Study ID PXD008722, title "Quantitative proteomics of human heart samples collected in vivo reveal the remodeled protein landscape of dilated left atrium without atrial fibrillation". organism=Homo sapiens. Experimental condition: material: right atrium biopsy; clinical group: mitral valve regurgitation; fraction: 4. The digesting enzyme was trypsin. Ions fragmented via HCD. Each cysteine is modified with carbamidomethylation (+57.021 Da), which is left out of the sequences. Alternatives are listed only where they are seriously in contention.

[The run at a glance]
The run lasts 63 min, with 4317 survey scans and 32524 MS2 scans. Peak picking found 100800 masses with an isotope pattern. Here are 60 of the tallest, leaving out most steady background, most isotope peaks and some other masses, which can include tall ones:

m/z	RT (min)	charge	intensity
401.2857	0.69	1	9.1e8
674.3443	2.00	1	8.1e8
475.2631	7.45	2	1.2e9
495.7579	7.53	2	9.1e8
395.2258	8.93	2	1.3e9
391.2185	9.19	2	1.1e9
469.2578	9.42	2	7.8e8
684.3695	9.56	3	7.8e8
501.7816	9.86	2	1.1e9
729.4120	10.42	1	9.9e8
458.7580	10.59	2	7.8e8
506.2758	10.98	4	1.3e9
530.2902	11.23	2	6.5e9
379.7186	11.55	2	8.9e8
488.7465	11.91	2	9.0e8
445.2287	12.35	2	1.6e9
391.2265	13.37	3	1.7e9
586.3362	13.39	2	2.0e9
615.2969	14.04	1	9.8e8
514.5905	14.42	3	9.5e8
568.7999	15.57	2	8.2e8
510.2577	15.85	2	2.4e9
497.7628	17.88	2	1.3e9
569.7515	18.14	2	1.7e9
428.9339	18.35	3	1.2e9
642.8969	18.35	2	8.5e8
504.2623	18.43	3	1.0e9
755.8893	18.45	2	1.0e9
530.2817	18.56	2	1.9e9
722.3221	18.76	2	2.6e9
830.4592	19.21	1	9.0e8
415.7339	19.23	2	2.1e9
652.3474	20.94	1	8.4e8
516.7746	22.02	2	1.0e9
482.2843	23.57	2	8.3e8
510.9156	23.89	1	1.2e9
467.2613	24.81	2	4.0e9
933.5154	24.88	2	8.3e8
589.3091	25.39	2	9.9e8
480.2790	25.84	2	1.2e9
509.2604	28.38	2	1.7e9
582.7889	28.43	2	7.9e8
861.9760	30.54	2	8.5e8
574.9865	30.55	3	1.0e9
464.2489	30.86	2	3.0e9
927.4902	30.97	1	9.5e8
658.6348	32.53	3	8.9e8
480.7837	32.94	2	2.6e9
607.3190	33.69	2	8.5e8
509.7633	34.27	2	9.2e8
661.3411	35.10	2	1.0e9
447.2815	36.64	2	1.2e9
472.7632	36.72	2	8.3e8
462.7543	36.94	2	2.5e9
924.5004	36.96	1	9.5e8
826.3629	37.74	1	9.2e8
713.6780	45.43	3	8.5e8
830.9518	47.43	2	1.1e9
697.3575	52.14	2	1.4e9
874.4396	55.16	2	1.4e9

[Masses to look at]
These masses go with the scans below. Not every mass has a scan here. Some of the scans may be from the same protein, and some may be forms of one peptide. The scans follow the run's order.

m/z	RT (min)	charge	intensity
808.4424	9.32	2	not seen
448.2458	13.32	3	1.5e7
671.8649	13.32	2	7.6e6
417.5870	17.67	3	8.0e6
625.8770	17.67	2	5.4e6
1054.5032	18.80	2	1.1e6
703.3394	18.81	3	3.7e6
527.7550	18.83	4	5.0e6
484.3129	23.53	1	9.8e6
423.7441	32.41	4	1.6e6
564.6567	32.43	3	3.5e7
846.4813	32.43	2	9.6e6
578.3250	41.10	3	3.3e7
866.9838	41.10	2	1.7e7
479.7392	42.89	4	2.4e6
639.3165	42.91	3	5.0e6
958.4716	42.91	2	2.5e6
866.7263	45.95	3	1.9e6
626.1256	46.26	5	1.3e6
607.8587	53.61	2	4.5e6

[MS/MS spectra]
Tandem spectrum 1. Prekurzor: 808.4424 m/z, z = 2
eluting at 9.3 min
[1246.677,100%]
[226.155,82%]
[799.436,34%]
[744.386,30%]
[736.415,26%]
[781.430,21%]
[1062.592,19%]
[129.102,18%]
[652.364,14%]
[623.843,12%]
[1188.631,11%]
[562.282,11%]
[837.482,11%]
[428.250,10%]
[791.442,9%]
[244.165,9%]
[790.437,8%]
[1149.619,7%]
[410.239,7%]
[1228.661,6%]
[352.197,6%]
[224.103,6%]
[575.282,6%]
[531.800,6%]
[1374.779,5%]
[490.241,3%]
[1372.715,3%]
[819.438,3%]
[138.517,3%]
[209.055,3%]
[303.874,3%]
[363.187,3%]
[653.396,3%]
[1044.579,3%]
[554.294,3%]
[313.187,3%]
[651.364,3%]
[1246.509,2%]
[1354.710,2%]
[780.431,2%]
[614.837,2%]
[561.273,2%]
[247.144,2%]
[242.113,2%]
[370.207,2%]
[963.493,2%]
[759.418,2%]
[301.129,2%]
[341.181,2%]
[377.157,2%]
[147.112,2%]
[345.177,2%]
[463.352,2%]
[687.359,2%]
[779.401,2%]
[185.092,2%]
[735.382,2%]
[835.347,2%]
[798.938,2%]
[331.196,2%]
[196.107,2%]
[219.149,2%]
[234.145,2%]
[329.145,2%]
Fragment assignments: y1 +K = 147.112; y2 +P = 244.165; y3 +S = 331.196; y4 +P = 428.250; y6 +PK = 653.396; y8 +PS = 837.482; y10 +PQ = 1062.592; y10++ = 531.800; y11 +S = 1149.619; y12 +P = 1246.677; y12++ = 623.843; y13 +K = 1374.779; y14++ +P = 736.415; b3 +GSP = 242.113; b4 +K = 370.207; b6 +PS = 554.294; b8 +PQ = 779.401; b10 +PS = 963.493; b12 +PK = 1188.631; b14 +PS = 1372.715; b15++ +P = 735.382; y1-H2O = 129.102; y2-H2O = 226.155; y3-H2O = 313.187; y4-H2O = 410.239; y10-H2O = 1044.579; y12-H2O = 1228.661; y12-H2O++ = 614.837; b3-H2O = 224.103; b4-H2O = 352.197; b14-H2O = 1354.710; precursor-H2O++ = 799.436; SP internal = 185.092
Suggested sequence: GSPKPSPQPSPKPSPK (confidence 99%)

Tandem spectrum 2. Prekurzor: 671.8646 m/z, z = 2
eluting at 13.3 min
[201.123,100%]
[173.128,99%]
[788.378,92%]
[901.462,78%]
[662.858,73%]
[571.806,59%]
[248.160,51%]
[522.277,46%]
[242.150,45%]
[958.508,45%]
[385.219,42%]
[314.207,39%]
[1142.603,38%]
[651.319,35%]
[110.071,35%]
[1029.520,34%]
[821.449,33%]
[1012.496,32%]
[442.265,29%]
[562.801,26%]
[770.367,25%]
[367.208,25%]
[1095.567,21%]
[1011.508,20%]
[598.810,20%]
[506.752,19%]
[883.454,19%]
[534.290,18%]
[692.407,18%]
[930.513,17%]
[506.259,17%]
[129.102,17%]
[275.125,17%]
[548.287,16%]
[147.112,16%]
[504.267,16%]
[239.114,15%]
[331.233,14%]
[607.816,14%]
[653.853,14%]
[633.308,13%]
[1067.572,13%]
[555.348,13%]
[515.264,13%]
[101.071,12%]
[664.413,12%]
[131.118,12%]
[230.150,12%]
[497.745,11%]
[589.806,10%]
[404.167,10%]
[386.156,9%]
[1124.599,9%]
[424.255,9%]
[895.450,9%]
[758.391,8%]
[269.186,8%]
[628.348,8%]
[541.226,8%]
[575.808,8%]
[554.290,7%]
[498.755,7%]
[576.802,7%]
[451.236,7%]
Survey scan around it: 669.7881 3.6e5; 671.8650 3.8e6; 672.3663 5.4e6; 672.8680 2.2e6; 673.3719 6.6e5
Fragment assignments: y1 +K = 147.112; y2 +T = 248.160; y3 +H = 385.219; y4 +H = 522.277; y5 +E = 651.319; y6 +H = 788.378; y7 +L = 901.462; y7++ = 451.236; y8 +Q = 1029.520; y8++ = 515.264; y9 +L = 1142.603; y9++ = 571.806; y10++ +L = 628.348; b2 +SL = 201.123; b3 +L = 314.207; b4 +Q = 442.265; b5 +L = 555.348; b6 +H = 692.407; b7 +E = 821.449; b8 +H = 958.508; b9 +H = 1095.567; b9++ = 548.287; b10++ +T = 598.810; y1-H2O = 129.102; y2-H2O = 230.150; y3-H2O = 367.208; y4-H2O = 504.267; y5-H2O = 633.308; y6-H2O = 770.367; y7-H2O = 883.454; y8-H2O = 1011.508; y8-NH3 = 1012.496; y8-H2O++ = 506.259; y8-NH3++ = 506.752; y9-H2O = 1124.599; y9-H2O++ = 562.801; b4-H2O = 424.255; b10-H2O++ = 589.806; a2 = 173.128; a6 = 664.413; a8 = 930.513; a9 = 1067.572; precursor-H2O++ = 662.858; HT internal = 239.114; LQ internal = 242.150; HH internal = 275.125; HEH-H2O internal = 386.156; HEH internal = 404.167; HEHH internal = 541.226; Imm-Q = 101.071; Imm-H = 110.071
Suggested sequence: SLLQLHEHHTK (confidence 99%)

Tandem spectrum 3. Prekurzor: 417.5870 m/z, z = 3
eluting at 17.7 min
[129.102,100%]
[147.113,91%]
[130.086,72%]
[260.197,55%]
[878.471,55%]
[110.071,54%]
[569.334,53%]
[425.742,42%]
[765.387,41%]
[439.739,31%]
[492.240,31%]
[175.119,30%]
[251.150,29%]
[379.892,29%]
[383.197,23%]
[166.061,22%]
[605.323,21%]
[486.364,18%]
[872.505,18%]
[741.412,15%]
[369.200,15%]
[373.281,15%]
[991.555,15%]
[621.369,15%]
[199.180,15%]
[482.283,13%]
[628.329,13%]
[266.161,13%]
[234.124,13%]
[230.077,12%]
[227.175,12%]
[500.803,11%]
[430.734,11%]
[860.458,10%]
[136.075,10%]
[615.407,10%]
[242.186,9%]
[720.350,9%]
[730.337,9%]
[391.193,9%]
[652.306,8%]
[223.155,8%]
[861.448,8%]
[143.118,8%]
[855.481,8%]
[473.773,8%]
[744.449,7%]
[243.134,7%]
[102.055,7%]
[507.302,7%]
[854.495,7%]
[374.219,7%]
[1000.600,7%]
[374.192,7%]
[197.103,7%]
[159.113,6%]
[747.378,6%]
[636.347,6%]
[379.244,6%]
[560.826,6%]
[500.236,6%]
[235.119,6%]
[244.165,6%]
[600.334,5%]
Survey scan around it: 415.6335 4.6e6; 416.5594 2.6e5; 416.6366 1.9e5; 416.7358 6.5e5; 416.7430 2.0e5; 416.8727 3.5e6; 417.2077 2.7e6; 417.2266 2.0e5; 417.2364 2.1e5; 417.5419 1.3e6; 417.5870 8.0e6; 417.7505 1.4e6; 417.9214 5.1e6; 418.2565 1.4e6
Fragment assignments: y1 +K = 147.113; y2 +I = 260.197; y3 +I = 373.281; y4 +L = 486.364; y5 +E = 615.407; y6 +E = 744.449; y7 +Q = 872.505; y8 +K = 1000.600; y8++ = 500.803; y9++ +H = 569.334; y9+++ = 379.892; b2 +IH = 251.150; b3 +K = 379.244; b4 +Q = 507.302; b5 +E = 636.347; b6 +E = 765.387; b6++ = 383.197; b7 +L = 878.471; b7++ = 439.739; b8 +I = 991.555; y1-H2O = 129.102; y1-NH3 = 130.086; y2-H2O = 242.186; y7-H2O = 854.495; y7-NH3 = 855.481; y9-NH3++ = 560.826; b6-H2O = 747.378; b6-H2O++ = 374.192; b7-H2O = 860.458; b7-NH3 = 861.448; b7-H2O++ = 430.734; a2 = 223.155; LI-CO internal = 199.180; LI internal = 227.175; EL internal = 243.134; HK internal = 266.161; QEEL internal = 500.236; Imm-E = 102.055; Imm-H = 110.071
Suggested sequence: IHKQEELIIK (confidence 99%)

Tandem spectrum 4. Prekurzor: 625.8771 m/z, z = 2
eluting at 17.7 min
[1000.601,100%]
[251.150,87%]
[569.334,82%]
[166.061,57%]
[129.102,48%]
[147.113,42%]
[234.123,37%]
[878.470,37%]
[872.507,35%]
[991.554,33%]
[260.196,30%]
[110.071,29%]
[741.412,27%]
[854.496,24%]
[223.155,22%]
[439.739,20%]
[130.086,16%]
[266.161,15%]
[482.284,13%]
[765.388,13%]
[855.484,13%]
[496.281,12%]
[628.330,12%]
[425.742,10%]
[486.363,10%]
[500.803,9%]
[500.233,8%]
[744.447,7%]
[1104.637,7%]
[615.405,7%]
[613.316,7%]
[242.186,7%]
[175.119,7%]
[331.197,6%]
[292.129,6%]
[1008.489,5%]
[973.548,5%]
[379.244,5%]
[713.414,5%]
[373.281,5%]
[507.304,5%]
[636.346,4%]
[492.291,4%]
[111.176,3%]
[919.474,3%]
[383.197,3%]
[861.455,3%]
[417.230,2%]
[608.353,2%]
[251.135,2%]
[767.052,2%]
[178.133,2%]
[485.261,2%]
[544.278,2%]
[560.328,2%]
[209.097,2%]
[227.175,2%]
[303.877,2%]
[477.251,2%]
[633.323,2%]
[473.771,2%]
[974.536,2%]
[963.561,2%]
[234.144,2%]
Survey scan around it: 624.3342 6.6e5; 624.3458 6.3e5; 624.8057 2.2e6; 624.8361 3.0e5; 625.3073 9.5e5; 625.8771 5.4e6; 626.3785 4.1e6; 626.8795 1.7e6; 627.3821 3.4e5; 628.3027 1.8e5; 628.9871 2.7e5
Same neutral mass as scan 3, in a different charge state and at about the same time. Shared peaks include scan 3's y3, y4, y5, y6, y7, y8, y8++ and y9++.
Fragment assignments: y1 +K = 147.113; y2 +I = 260.196; y3 +I = 373.281; y4 +L = 486.363; y5 +E = 615.405; y6 +E = 744.447; y7 +Q = 872.507; y8 +K = 1000.601; y8++ = 500.803; y9++ +H = 569.334; b2 +IH = 251.150; b3 +K = 379.244; b4 +Q = 507.304; b5 +E = 636.346; b6 +E = 765.388; b6++ = 383.197; b7 +L = 878.470; b7++ = 439.739; b8 +I = 991.554; b8++ = 496.281; b9 +I = 1104.637; y1-H2O = 129.102; y1-NH3 = 130.086; y2-H2O = 242.186; y7-H2O = 854.496; y7-NH3 = 855.484; y8-NH3++ = 492.291; y9-H2O++ = 560.328; b8-H2O = 973.548; b8-NH3 = 974.536; a2 = 223.155; a5 = 608.353; a8 = 963.561; LI internal = 227.175; HK internal = 266.161; EELI internal = 485.261; QEEL internal = 500.233; Imm-H = 110.071
Suggested sequence: IHKQEELIIK (confidence 99%)

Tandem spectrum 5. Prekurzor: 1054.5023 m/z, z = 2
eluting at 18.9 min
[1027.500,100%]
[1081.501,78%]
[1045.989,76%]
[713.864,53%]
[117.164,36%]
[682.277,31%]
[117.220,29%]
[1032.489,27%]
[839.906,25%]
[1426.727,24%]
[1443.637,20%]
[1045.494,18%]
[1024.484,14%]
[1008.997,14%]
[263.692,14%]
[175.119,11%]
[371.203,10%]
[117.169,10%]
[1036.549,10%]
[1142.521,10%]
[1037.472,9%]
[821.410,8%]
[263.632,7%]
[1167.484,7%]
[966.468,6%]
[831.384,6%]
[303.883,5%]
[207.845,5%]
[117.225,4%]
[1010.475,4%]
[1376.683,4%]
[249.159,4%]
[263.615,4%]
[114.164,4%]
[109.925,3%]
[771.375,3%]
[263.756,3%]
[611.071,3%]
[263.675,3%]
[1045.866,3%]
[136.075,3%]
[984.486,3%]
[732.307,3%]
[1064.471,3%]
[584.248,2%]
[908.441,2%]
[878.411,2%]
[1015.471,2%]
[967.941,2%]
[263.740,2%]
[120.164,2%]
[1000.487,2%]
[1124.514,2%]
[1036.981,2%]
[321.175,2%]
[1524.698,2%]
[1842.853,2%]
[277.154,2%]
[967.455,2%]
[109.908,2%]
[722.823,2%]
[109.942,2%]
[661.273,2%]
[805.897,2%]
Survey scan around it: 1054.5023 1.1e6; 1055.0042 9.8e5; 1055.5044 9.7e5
Fragment assignments: y1 +R = 175.119; y4 +YYC = 661.273; y5 +A = 732.307; y6 +V = 831.384; y8 +PV = 1027.500; y9 +D = 1142.521; y11 +KR = 1426.727; y11++ = 713.864; y12++ +D = 771.375; y13++ +H = 839.906; b6 = 682.277; b8 +KR = 966.468; b9 +D = 1081.501; b12 +PVV = 1376.683; b14++ +AY = 805.897; b16++ +YC = 967.455; y8-NH3 = 1010.475; y9-H2O = 1124.514; y12-NH3 = 1524.698; b9-NH3 = 1064.471; b15-H2O++ = 878.411; precursor-H2O++ = 1045.494; precursor-NH3++ = 1045.989; Imm-Y = 136.075
Suggested sequence: TAQEHDKRDPVVAYYCR (confidence 99%)

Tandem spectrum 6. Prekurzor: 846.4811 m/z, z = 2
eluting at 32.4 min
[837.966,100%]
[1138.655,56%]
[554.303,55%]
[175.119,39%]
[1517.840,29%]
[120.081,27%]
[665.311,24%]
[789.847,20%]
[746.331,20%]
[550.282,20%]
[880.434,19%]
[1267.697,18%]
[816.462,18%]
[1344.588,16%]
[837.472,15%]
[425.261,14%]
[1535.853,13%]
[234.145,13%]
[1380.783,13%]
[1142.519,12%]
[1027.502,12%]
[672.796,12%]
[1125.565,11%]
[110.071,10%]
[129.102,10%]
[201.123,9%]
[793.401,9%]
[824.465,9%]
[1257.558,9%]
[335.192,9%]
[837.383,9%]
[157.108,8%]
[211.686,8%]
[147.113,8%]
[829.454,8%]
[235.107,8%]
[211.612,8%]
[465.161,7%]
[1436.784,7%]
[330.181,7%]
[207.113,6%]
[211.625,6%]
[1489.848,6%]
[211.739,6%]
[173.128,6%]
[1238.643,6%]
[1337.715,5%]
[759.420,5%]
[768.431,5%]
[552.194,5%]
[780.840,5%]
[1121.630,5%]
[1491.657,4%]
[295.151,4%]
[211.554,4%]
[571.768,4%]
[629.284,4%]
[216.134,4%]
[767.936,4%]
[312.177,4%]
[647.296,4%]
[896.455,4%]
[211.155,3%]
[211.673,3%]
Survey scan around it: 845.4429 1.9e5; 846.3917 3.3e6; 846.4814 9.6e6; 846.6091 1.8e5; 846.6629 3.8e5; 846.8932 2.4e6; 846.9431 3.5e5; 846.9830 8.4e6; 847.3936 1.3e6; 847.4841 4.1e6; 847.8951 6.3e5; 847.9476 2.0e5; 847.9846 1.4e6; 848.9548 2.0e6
Fragment assignments: y1 +R = 175.119; y2 +H = 312.177; y3 +L = 425.261; y4 +E = 554.303; y7 +NID = 896.455; y9 +TQ = 1125.565; y10 +I = 1238.643; y11 +V = 1337.715; y12 +V = 1436.784; y13 +V = 1535.853; y13++ = 768.431; b10 = 1138.655; b11 +E = 1267.697; b12 +L = 1380.783; b13 +H = 1517.840; b13++ = 759.420; y1-H2O = 157.108; y2-NH3 = 295.151; b10-NH3 = 1121.630; a13 = 1489.848; precursor-H2O++ = 837.472; precursor-NH3++ = 837.966; Imm-H = 110.071
Suggested sequence: RVVVITQNIDELHR (confidence 99%)

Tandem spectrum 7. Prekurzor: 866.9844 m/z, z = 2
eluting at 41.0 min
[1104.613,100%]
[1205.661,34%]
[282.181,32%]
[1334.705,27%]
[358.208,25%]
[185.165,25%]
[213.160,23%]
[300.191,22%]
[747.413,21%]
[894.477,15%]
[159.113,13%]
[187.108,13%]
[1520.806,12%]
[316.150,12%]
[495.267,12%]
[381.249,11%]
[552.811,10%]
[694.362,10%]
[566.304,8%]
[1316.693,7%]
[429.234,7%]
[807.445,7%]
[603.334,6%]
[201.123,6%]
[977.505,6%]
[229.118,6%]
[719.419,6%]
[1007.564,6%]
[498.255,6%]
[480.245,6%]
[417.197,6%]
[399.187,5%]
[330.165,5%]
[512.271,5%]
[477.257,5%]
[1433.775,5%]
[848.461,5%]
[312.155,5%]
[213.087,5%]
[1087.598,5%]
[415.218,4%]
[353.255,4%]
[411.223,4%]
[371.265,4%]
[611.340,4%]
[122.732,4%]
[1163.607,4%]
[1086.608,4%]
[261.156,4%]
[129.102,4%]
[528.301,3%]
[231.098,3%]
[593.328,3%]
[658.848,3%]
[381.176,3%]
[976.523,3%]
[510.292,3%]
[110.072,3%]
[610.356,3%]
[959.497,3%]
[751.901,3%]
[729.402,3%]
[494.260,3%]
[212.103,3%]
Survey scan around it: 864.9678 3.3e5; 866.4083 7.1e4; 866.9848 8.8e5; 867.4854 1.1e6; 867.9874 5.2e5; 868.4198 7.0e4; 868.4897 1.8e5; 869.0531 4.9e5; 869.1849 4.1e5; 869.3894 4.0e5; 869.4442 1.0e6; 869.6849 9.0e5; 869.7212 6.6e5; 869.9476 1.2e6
Fragment assignments: y2 +NK = 261.156; y3 +P = 358.208; y4 +H = 495.267; y5 +A = 566.304; y6 +Q = 694.362; y7 +I = 807.445; y8 +S = 894.477; y9 +L = 1007.564; y10 +P = 1104.613; y10++ = 552.811; y11 +T = 1205.661; y11++ = 603.334; y12 +E = 1334.705; y13 +V = 1433.775; y14 +S = 1520.806; b2 +VL = 213.160; b3 +S = 300.191; b5 +VE = 528.301; y1-H2O = 129.102; y4-H2O = 477.257; y10-H2O = 1086.608; y10-NH3 = 1087.598; y12-H2O = 1316.693; y12-H2O++ = 658.848; y14-H2O++ = 751.901; b3-H2O = 282.181; b4-H2O = 381.249; b5-H2O = 510.292; b6-H2O = 611.340; a2 = 185.165; SV-CO internal = 159.113; SV internal = 187.108; LS internal = 201.123; PN internal = 212.103; ET-H2O internal = 213.087; VE internal = 229.118; ET internal = 231.098; VET-H2O internal = 312.155; SVE internal = 316.150; VET internal = 330.165; SVET internal = 417.197; LSVE internal = 429.234; PLSIQA internal = 610.356; Imm-H = 110.072
Suggested sequence: VLSVETPLSIQAHPNK (confidence 99%)

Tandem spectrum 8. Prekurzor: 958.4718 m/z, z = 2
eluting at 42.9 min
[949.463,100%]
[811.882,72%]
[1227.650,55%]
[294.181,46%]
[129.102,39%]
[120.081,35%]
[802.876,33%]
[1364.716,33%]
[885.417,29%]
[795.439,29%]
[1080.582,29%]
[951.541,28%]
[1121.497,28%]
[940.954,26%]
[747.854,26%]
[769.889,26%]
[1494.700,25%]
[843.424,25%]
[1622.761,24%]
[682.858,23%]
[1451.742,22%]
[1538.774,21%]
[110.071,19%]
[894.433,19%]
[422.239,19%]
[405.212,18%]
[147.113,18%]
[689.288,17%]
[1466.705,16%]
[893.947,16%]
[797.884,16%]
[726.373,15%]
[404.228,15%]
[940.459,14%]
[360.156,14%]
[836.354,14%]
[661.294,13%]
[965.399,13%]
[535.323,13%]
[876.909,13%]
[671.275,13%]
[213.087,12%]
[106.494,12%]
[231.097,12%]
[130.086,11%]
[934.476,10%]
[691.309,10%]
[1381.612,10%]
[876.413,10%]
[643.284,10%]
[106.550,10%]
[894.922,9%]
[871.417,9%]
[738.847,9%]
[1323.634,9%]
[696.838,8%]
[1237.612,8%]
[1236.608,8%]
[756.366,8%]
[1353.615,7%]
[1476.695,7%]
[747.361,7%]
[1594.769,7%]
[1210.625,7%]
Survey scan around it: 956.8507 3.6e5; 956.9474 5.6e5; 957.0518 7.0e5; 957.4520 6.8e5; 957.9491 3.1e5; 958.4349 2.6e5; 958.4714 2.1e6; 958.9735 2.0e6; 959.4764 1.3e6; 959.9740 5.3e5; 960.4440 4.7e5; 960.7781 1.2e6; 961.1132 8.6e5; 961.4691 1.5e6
Fragment assignments: y1 +K = 147.113; y2 +F = 294.181; y3 +Q = 422.239; y4 +L = 535.323; y6 +PY = 795.439; y7 +R = 951.541; y8 +E = 1080.582; y9 +F = 1227.650; y10 +H = 1364.716; y10++ = 682.858; y11 +S = 1451.742; y11++ = 726.373; y12 +S = 1538.774; y12++ = 769.889; y13++ +F = 843.424; y14++ +T = 893.947; b2 +ET = 231.097; b6 = 689.288; b7 +F = 836.354; b8 +E = 965.399; b9 +R = 1121.497; b11 +PY = 1381.612; b11++ = 691.309; b12 +L = 1494.700; b12++ = 747.854; b13 +Q = 1622.761; b13++ = 811.882; b14++ +F = 885.417; y1-H2O = 129.102; y1-NH3 = 130.086; y3-H2O = 404.228; y3-NH3 = 405.212; y9-NH3 = 1210.625; b2-H2O = 213.087; b3-H2O = 360.156; b6-H2O = 671.275; b12-H2O = 1476.695; b12-H2O++ = 738.847; b13-H2O++ = 802.876; b14-H2O++ = 876.413; b14-NH3++ = 876.909; a6 = 661.294; a11 = 1353.615; a12 = 1466.705; a13 = 1594.769; precursor-H2O++ = 949.463; Imm-H = 110.071; Imm-F = 120.081
Suggested sequence: ETFSSHFERPYLQFK (confidence 99%)

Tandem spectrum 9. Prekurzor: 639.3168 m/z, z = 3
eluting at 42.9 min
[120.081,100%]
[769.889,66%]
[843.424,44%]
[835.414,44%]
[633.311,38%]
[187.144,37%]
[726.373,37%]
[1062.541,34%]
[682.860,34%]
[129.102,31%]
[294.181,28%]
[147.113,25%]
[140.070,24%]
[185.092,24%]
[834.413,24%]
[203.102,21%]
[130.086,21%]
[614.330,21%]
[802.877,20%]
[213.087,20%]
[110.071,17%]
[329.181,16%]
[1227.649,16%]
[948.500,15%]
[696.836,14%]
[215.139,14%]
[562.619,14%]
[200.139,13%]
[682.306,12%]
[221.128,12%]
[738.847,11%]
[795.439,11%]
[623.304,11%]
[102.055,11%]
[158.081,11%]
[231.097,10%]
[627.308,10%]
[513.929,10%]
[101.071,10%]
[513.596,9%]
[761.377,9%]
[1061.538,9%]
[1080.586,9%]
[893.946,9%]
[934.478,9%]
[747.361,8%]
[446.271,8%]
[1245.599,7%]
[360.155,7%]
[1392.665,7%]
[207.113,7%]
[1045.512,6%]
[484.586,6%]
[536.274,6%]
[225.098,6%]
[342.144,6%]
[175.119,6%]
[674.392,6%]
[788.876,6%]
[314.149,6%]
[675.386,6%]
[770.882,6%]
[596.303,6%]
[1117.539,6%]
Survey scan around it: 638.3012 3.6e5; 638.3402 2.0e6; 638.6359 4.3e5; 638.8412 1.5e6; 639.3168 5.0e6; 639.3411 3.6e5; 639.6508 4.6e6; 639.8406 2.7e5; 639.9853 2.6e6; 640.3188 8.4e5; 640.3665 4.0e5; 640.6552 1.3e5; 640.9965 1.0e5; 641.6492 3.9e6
The same neutral mass as scan 8, at another charge and at about the same time. The peaks in common include that scan's y6, y8, y9, y10++, y11++, y12++, y13++ and y14++.
Fragment assignments: y1 +K = 147.113; y2 +F = 294.181; y6 = 795.439; y8 +ER = 1080.586; y9 +F = 1227.649; y9++ = 614.330; y10++ +H = 682.860; y11++ +S = 726.373; y12++ +S = 769.889; y12+++ = 513.596; y13++ +F = 843.424; y13+++ = 562.619; y14++ +T = 893.946; y14+++ = 596.303; b2 +ET = 231.097; y1-H2O = 129.102; y1-NH3 = 130.086; y12-NH3++ = 761.377; y13-H2O++ = 834.413; b2-H2O = 213.087; b3-H2O = 360.155; b11-H2O++ = 682.306; b12-H2O++ = 738.847; b13-H2O++ = 802.877; a1 = 102.055; a2 = 203.102; precursor-H2O+++ = 633.311; SH internal = 225.098; Imm-Q = 101.071; Imm-H = 110.071; Imm-F = 120.081; y12+++ isotope = 513.929
Suggested sequence: ETFSSHFERPYLQFK (confidence 99%)

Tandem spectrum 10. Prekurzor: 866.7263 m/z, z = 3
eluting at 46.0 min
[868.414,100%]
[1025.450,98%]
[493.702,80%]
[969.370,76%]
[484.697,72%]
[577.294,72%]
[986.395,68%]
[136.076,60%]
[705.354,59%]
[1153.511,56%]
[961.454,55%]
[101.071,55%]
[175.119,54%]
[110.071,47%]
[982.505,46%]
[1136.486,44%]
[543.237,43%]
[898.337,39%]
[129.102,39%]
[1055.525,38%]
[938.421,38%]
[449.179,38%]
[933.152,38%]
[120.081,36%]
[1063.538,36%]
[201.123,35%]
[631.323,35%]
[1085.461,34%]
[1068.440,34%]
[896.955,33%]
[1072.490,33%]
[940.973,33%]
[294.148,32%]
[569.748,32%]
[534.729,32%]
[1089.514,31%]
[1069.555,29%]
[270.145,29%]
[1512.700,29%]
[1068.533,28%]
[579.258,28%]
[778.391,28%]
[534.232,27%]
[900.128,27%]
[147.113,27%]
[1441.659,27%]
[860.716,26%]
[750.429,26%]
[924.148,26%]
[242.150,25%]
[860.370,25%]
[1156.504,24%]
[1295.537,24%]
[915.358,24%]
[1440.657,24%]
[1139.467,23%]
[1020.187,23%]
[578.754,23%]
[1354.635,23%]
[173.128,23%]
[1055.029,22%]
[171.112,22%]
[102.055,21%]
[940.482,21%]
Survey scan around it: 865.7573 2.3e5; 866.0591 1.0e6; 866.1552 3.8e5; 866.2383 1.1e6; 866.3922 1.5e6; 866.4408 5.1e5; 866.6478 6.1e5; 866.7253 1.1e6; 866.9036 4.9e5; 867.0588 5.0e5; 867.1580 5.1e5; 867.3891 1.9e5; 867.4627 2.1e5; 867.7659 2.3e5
Fragment assignments: y1 +K = 147.113; y2 +M(ox) = 294.148; y5 +SHL = 631.323; y6 +F = 778.391; y7 +C = 938.421; y8 +S = 1025.450; y9 +Q = 1153.511; y12 +SSL = 1440.657; b8 = 915.358; b9 +A = 986.395; b9++ = 493.702; b10 +V = 1085.461; b10++ = 543.237; b11 +A = 1156.504; b11++ = 578.754; y1-H2O = 129.102; y8-CH4SO = 961.454; y9-CH4SO = 1089.514; y9-NH3 = 1136.486; b8-NH3 = 898.337; b8-H2O++ = 449.179; b9-NH3 = 969.370; b9-H2O++ = 484.697; b10-NH3 = 1068.440; b10-H2O++ = 534.232; b10-NH3++ = 534.729; b11-NH3 = 1139.467; b11-H2O++ = 569.748; a1 = 101.071; AV internal = 171.112; SL-CO internal = 173.128; SL internal = 201.123; LQ internal = 242.150; Imm-H = 110.071; Imm-F = 120.081; b11++ isotope = 579.258; y12 isotope = 1441.659
Suggested sequence: QTMSHDSQAVASSLQSCFSHLM(ox)K picked at isotope +2 (confidence 99%)

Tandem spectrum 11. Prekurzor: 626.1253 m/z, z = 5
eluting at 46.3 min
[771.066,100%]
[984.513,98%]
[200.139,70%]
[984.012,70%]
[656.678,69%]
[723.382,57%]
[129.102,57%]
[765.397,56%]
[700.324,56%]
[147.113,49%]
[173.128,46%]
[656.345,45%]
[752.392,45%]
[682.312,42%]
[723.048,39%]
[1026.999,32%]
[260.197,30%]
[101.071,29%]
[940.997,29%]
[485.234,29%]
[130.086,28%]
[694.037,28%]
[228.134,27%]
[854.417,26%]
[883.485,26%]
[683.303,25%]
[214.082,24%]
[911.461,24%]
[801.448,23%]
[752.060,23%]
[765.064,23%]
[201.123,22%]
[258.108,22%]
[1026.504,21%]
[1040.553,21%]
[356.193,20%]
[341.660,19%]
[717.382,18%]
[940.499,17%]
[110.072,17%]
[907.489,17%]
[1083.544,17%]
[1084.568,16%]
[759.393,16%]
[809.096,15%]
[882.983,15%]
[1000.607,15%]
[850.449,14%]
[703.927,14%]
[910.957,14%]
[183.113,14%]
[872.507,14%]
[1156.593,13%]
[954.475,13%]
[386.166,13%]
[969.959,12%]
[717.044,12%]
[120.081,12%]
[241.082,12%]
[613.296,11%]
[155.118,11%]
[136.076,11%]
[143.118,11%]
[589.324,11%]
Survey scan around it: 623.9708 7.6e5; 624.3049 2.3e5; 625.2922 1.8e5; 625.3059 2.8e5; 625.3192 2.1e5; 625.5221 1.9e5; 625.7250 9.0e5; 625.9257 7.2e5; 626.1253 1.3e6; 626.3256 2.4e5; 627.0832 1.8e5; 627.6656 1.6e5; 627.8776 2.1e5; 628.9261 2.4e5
Fragment assignments: y1 +K = 147.113; y2 +I = 260.197; y7 = 872.507; y8 +K = 1000.607; y11++ +RIH = 703.927; y14++ +NED = 882.983; y15++ +D = 940.499; y16++ +S = 984.012; y16+++ = 656.345; y17++ +L = 1040.553; y17+++ = 694.037; y18+++ +S = 723.048; y19+++ +S = 752.060; y20+++ +G = 771.066; b2 +NL = 228.134; b3 +Q = 356.193; b4 +E = 485.234; b5 +Q = 613.296; b6 +S = 700.324; y1-H2O = 129.102; y1-NH3 = 130.086; b6-H2O = 682.312; b6-NH3 = 683.303; a2 = 200.139; SL-CO internal = 173.128; SL-H2O internal = 183.113; SL internal = 201.123; QE internal = 258.108; QEQ internal = 386.166; Imm-Q = 101.071; Imm-H = 110.072; y16+++ isotope = 656.678; y18+++ isotope = 723.382; y19+++ isotope = 752.392; y14++ isotope = 883.485; y15++ isotope = 940.997; y16++ isotope = 984.513
Suggested sequence: NLQEQSLGSSLSDNEDRIHKQEELIIK picked at isotope +3 (confidence 99%)

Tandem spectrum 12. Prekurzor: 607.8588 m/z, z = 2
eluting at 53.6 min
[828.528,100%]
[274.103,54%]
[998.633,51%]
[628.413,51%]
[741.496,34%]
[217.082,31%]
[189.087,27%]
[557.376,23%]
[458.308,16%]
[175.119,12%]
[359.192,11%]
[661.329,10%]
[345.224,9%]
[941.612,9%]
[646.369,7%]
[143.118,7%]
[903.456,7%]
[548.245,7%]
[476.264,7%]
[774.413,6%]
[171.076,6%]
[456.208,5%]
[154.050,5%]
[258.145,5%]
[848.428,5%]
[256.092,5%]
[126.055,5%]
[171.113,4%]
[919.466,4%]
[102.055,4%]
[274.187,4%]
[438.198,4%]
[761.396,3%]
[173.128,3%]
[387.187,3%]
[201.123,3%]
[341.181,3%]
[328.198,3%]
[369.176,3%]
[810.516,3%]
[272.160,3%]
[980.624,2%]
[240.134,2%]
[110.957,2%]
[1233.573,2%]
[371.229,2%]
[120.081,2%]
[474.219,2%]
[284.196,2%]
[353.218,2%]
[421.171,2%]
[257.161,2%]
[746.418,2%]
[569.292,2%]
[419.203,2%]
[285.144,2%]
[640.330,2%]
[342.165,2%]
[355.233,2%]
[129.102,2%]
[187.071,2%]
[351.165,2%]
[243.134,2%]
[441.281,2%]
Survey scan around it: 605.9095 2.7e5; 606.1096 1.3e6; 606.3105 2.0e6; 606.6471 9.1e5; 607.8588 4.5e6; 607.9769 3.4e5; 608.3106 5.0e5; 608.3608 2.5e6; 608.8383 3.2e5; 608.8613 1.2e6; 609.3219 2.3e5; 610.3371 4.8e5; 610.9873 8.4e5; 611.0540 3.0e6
Fragment assignments: y1 +R = 175.119; y2 +V = 274.187; y3 +A = 345.224; y4 +L = 458.308; y5 +V = 557.376; y6 +A = 628.413; y7 +L = 741.496; y8 +S = 828.528; y9 +L = 941.612; y10 +G = 998.633; b2 +SE = 217.082; b3 +G = 274.103; b4 +L = 387.187; b5 +S = 474.219; y2-NH3 = 257.161; y3-NH3 = 328.198; y4-NH3 = 441.281; y8-H2O = 810.516; y10-H2O = 980.624; b3-H2O = 256.092; b4-H2O = 369.176; b5-H2O = 456.208; b6-H2O = 569.292; b7-H2O = 640.330; a2 = 189.087; a4 = 359.192; GL-CO internal = 143.118; GL internal = 171.113; LS-CO internal = 173.128; EG internal = 187.071; LS internal = 201.123; GLS-H2O internal = 240.134; GLS internal = 258.145; SLA internal = 272.160; LAV internal = 284.196; AVLA internal = 355.233; GLSL internal = 371.229; Imm-E = 102.055
Suggested sequence: SEGLSLAVLAVR (confidence 99%)

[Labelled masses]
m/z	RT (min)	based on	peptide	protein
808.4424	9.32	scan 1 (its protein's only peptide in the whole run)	GSPKPSPQPSPKPSPK	LMOD1 (rests on one peptide)
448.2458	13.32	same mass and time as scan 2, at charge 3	SLLQLHEHHTK	CCDC141
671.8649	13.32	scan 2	SLLQLHEHHTK	CCDC141
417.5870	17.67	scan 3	IHKQEELIIK	CCDC141
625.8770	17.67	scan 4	IHKQEELIIK	CCDC141
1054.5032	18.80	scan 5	TAQEHDKRDPVVAYYCR	VTA1
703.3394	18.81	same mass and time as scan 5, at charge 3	TAQEHDKRDPVVAYYCR	VTA1
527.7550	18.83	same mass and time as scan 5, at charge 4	TAQEHDKRDPVVAYYCR	VTA1
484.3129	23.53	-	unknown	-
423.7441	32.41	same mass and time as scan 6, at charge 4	RVVVITQNIDELHR	SIRT5
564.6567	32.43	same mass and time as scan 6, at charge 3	RVVVITQNIDELHR	SIRT5
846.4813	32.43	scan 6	RVVVITQNIDELHR	SIRT5
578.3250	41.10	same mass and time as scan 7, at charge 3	VLSVETPLSIQAHPNK	MPI
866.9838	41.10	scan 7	VLSVETPLSIQAHPNK	MPI
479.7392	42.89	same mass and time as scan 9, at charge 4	ETFSSHFERPYLQFK	CCDC141
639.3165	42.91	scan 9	ETFSSHFERPYLQFK	CCDC141
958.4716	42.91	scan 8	ETFSSHFERPYLQFK	CCDC141
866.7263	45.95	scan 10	QTMSHDSQAVASSLQSCFSHLM(ox)K picked at isotope +2	MPI
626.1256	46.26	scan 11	NLQEQSLGSSLSDNEDRIHKQEELIIK picked at isotope +3	CCDC141
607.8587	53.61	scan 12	SEGLSLAVLAVR	CCDC141

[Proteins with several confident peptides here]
- Scans 2, 3, 4, 8, 9, 11 and 12: 5 peptides of Coiled-coil domain-containing protein 141 (CCDC141, Q6ZP82). These scans cover residues 165-175, 271-297, 381-392 and 1281-1295 of its 1530 residues.
- Scans 7 and 10: 2 peptides of Mannose-6-phosphate isomerase (MPI, P34949). These scans cover residues 100-115 and 181-203 of its 423 residues.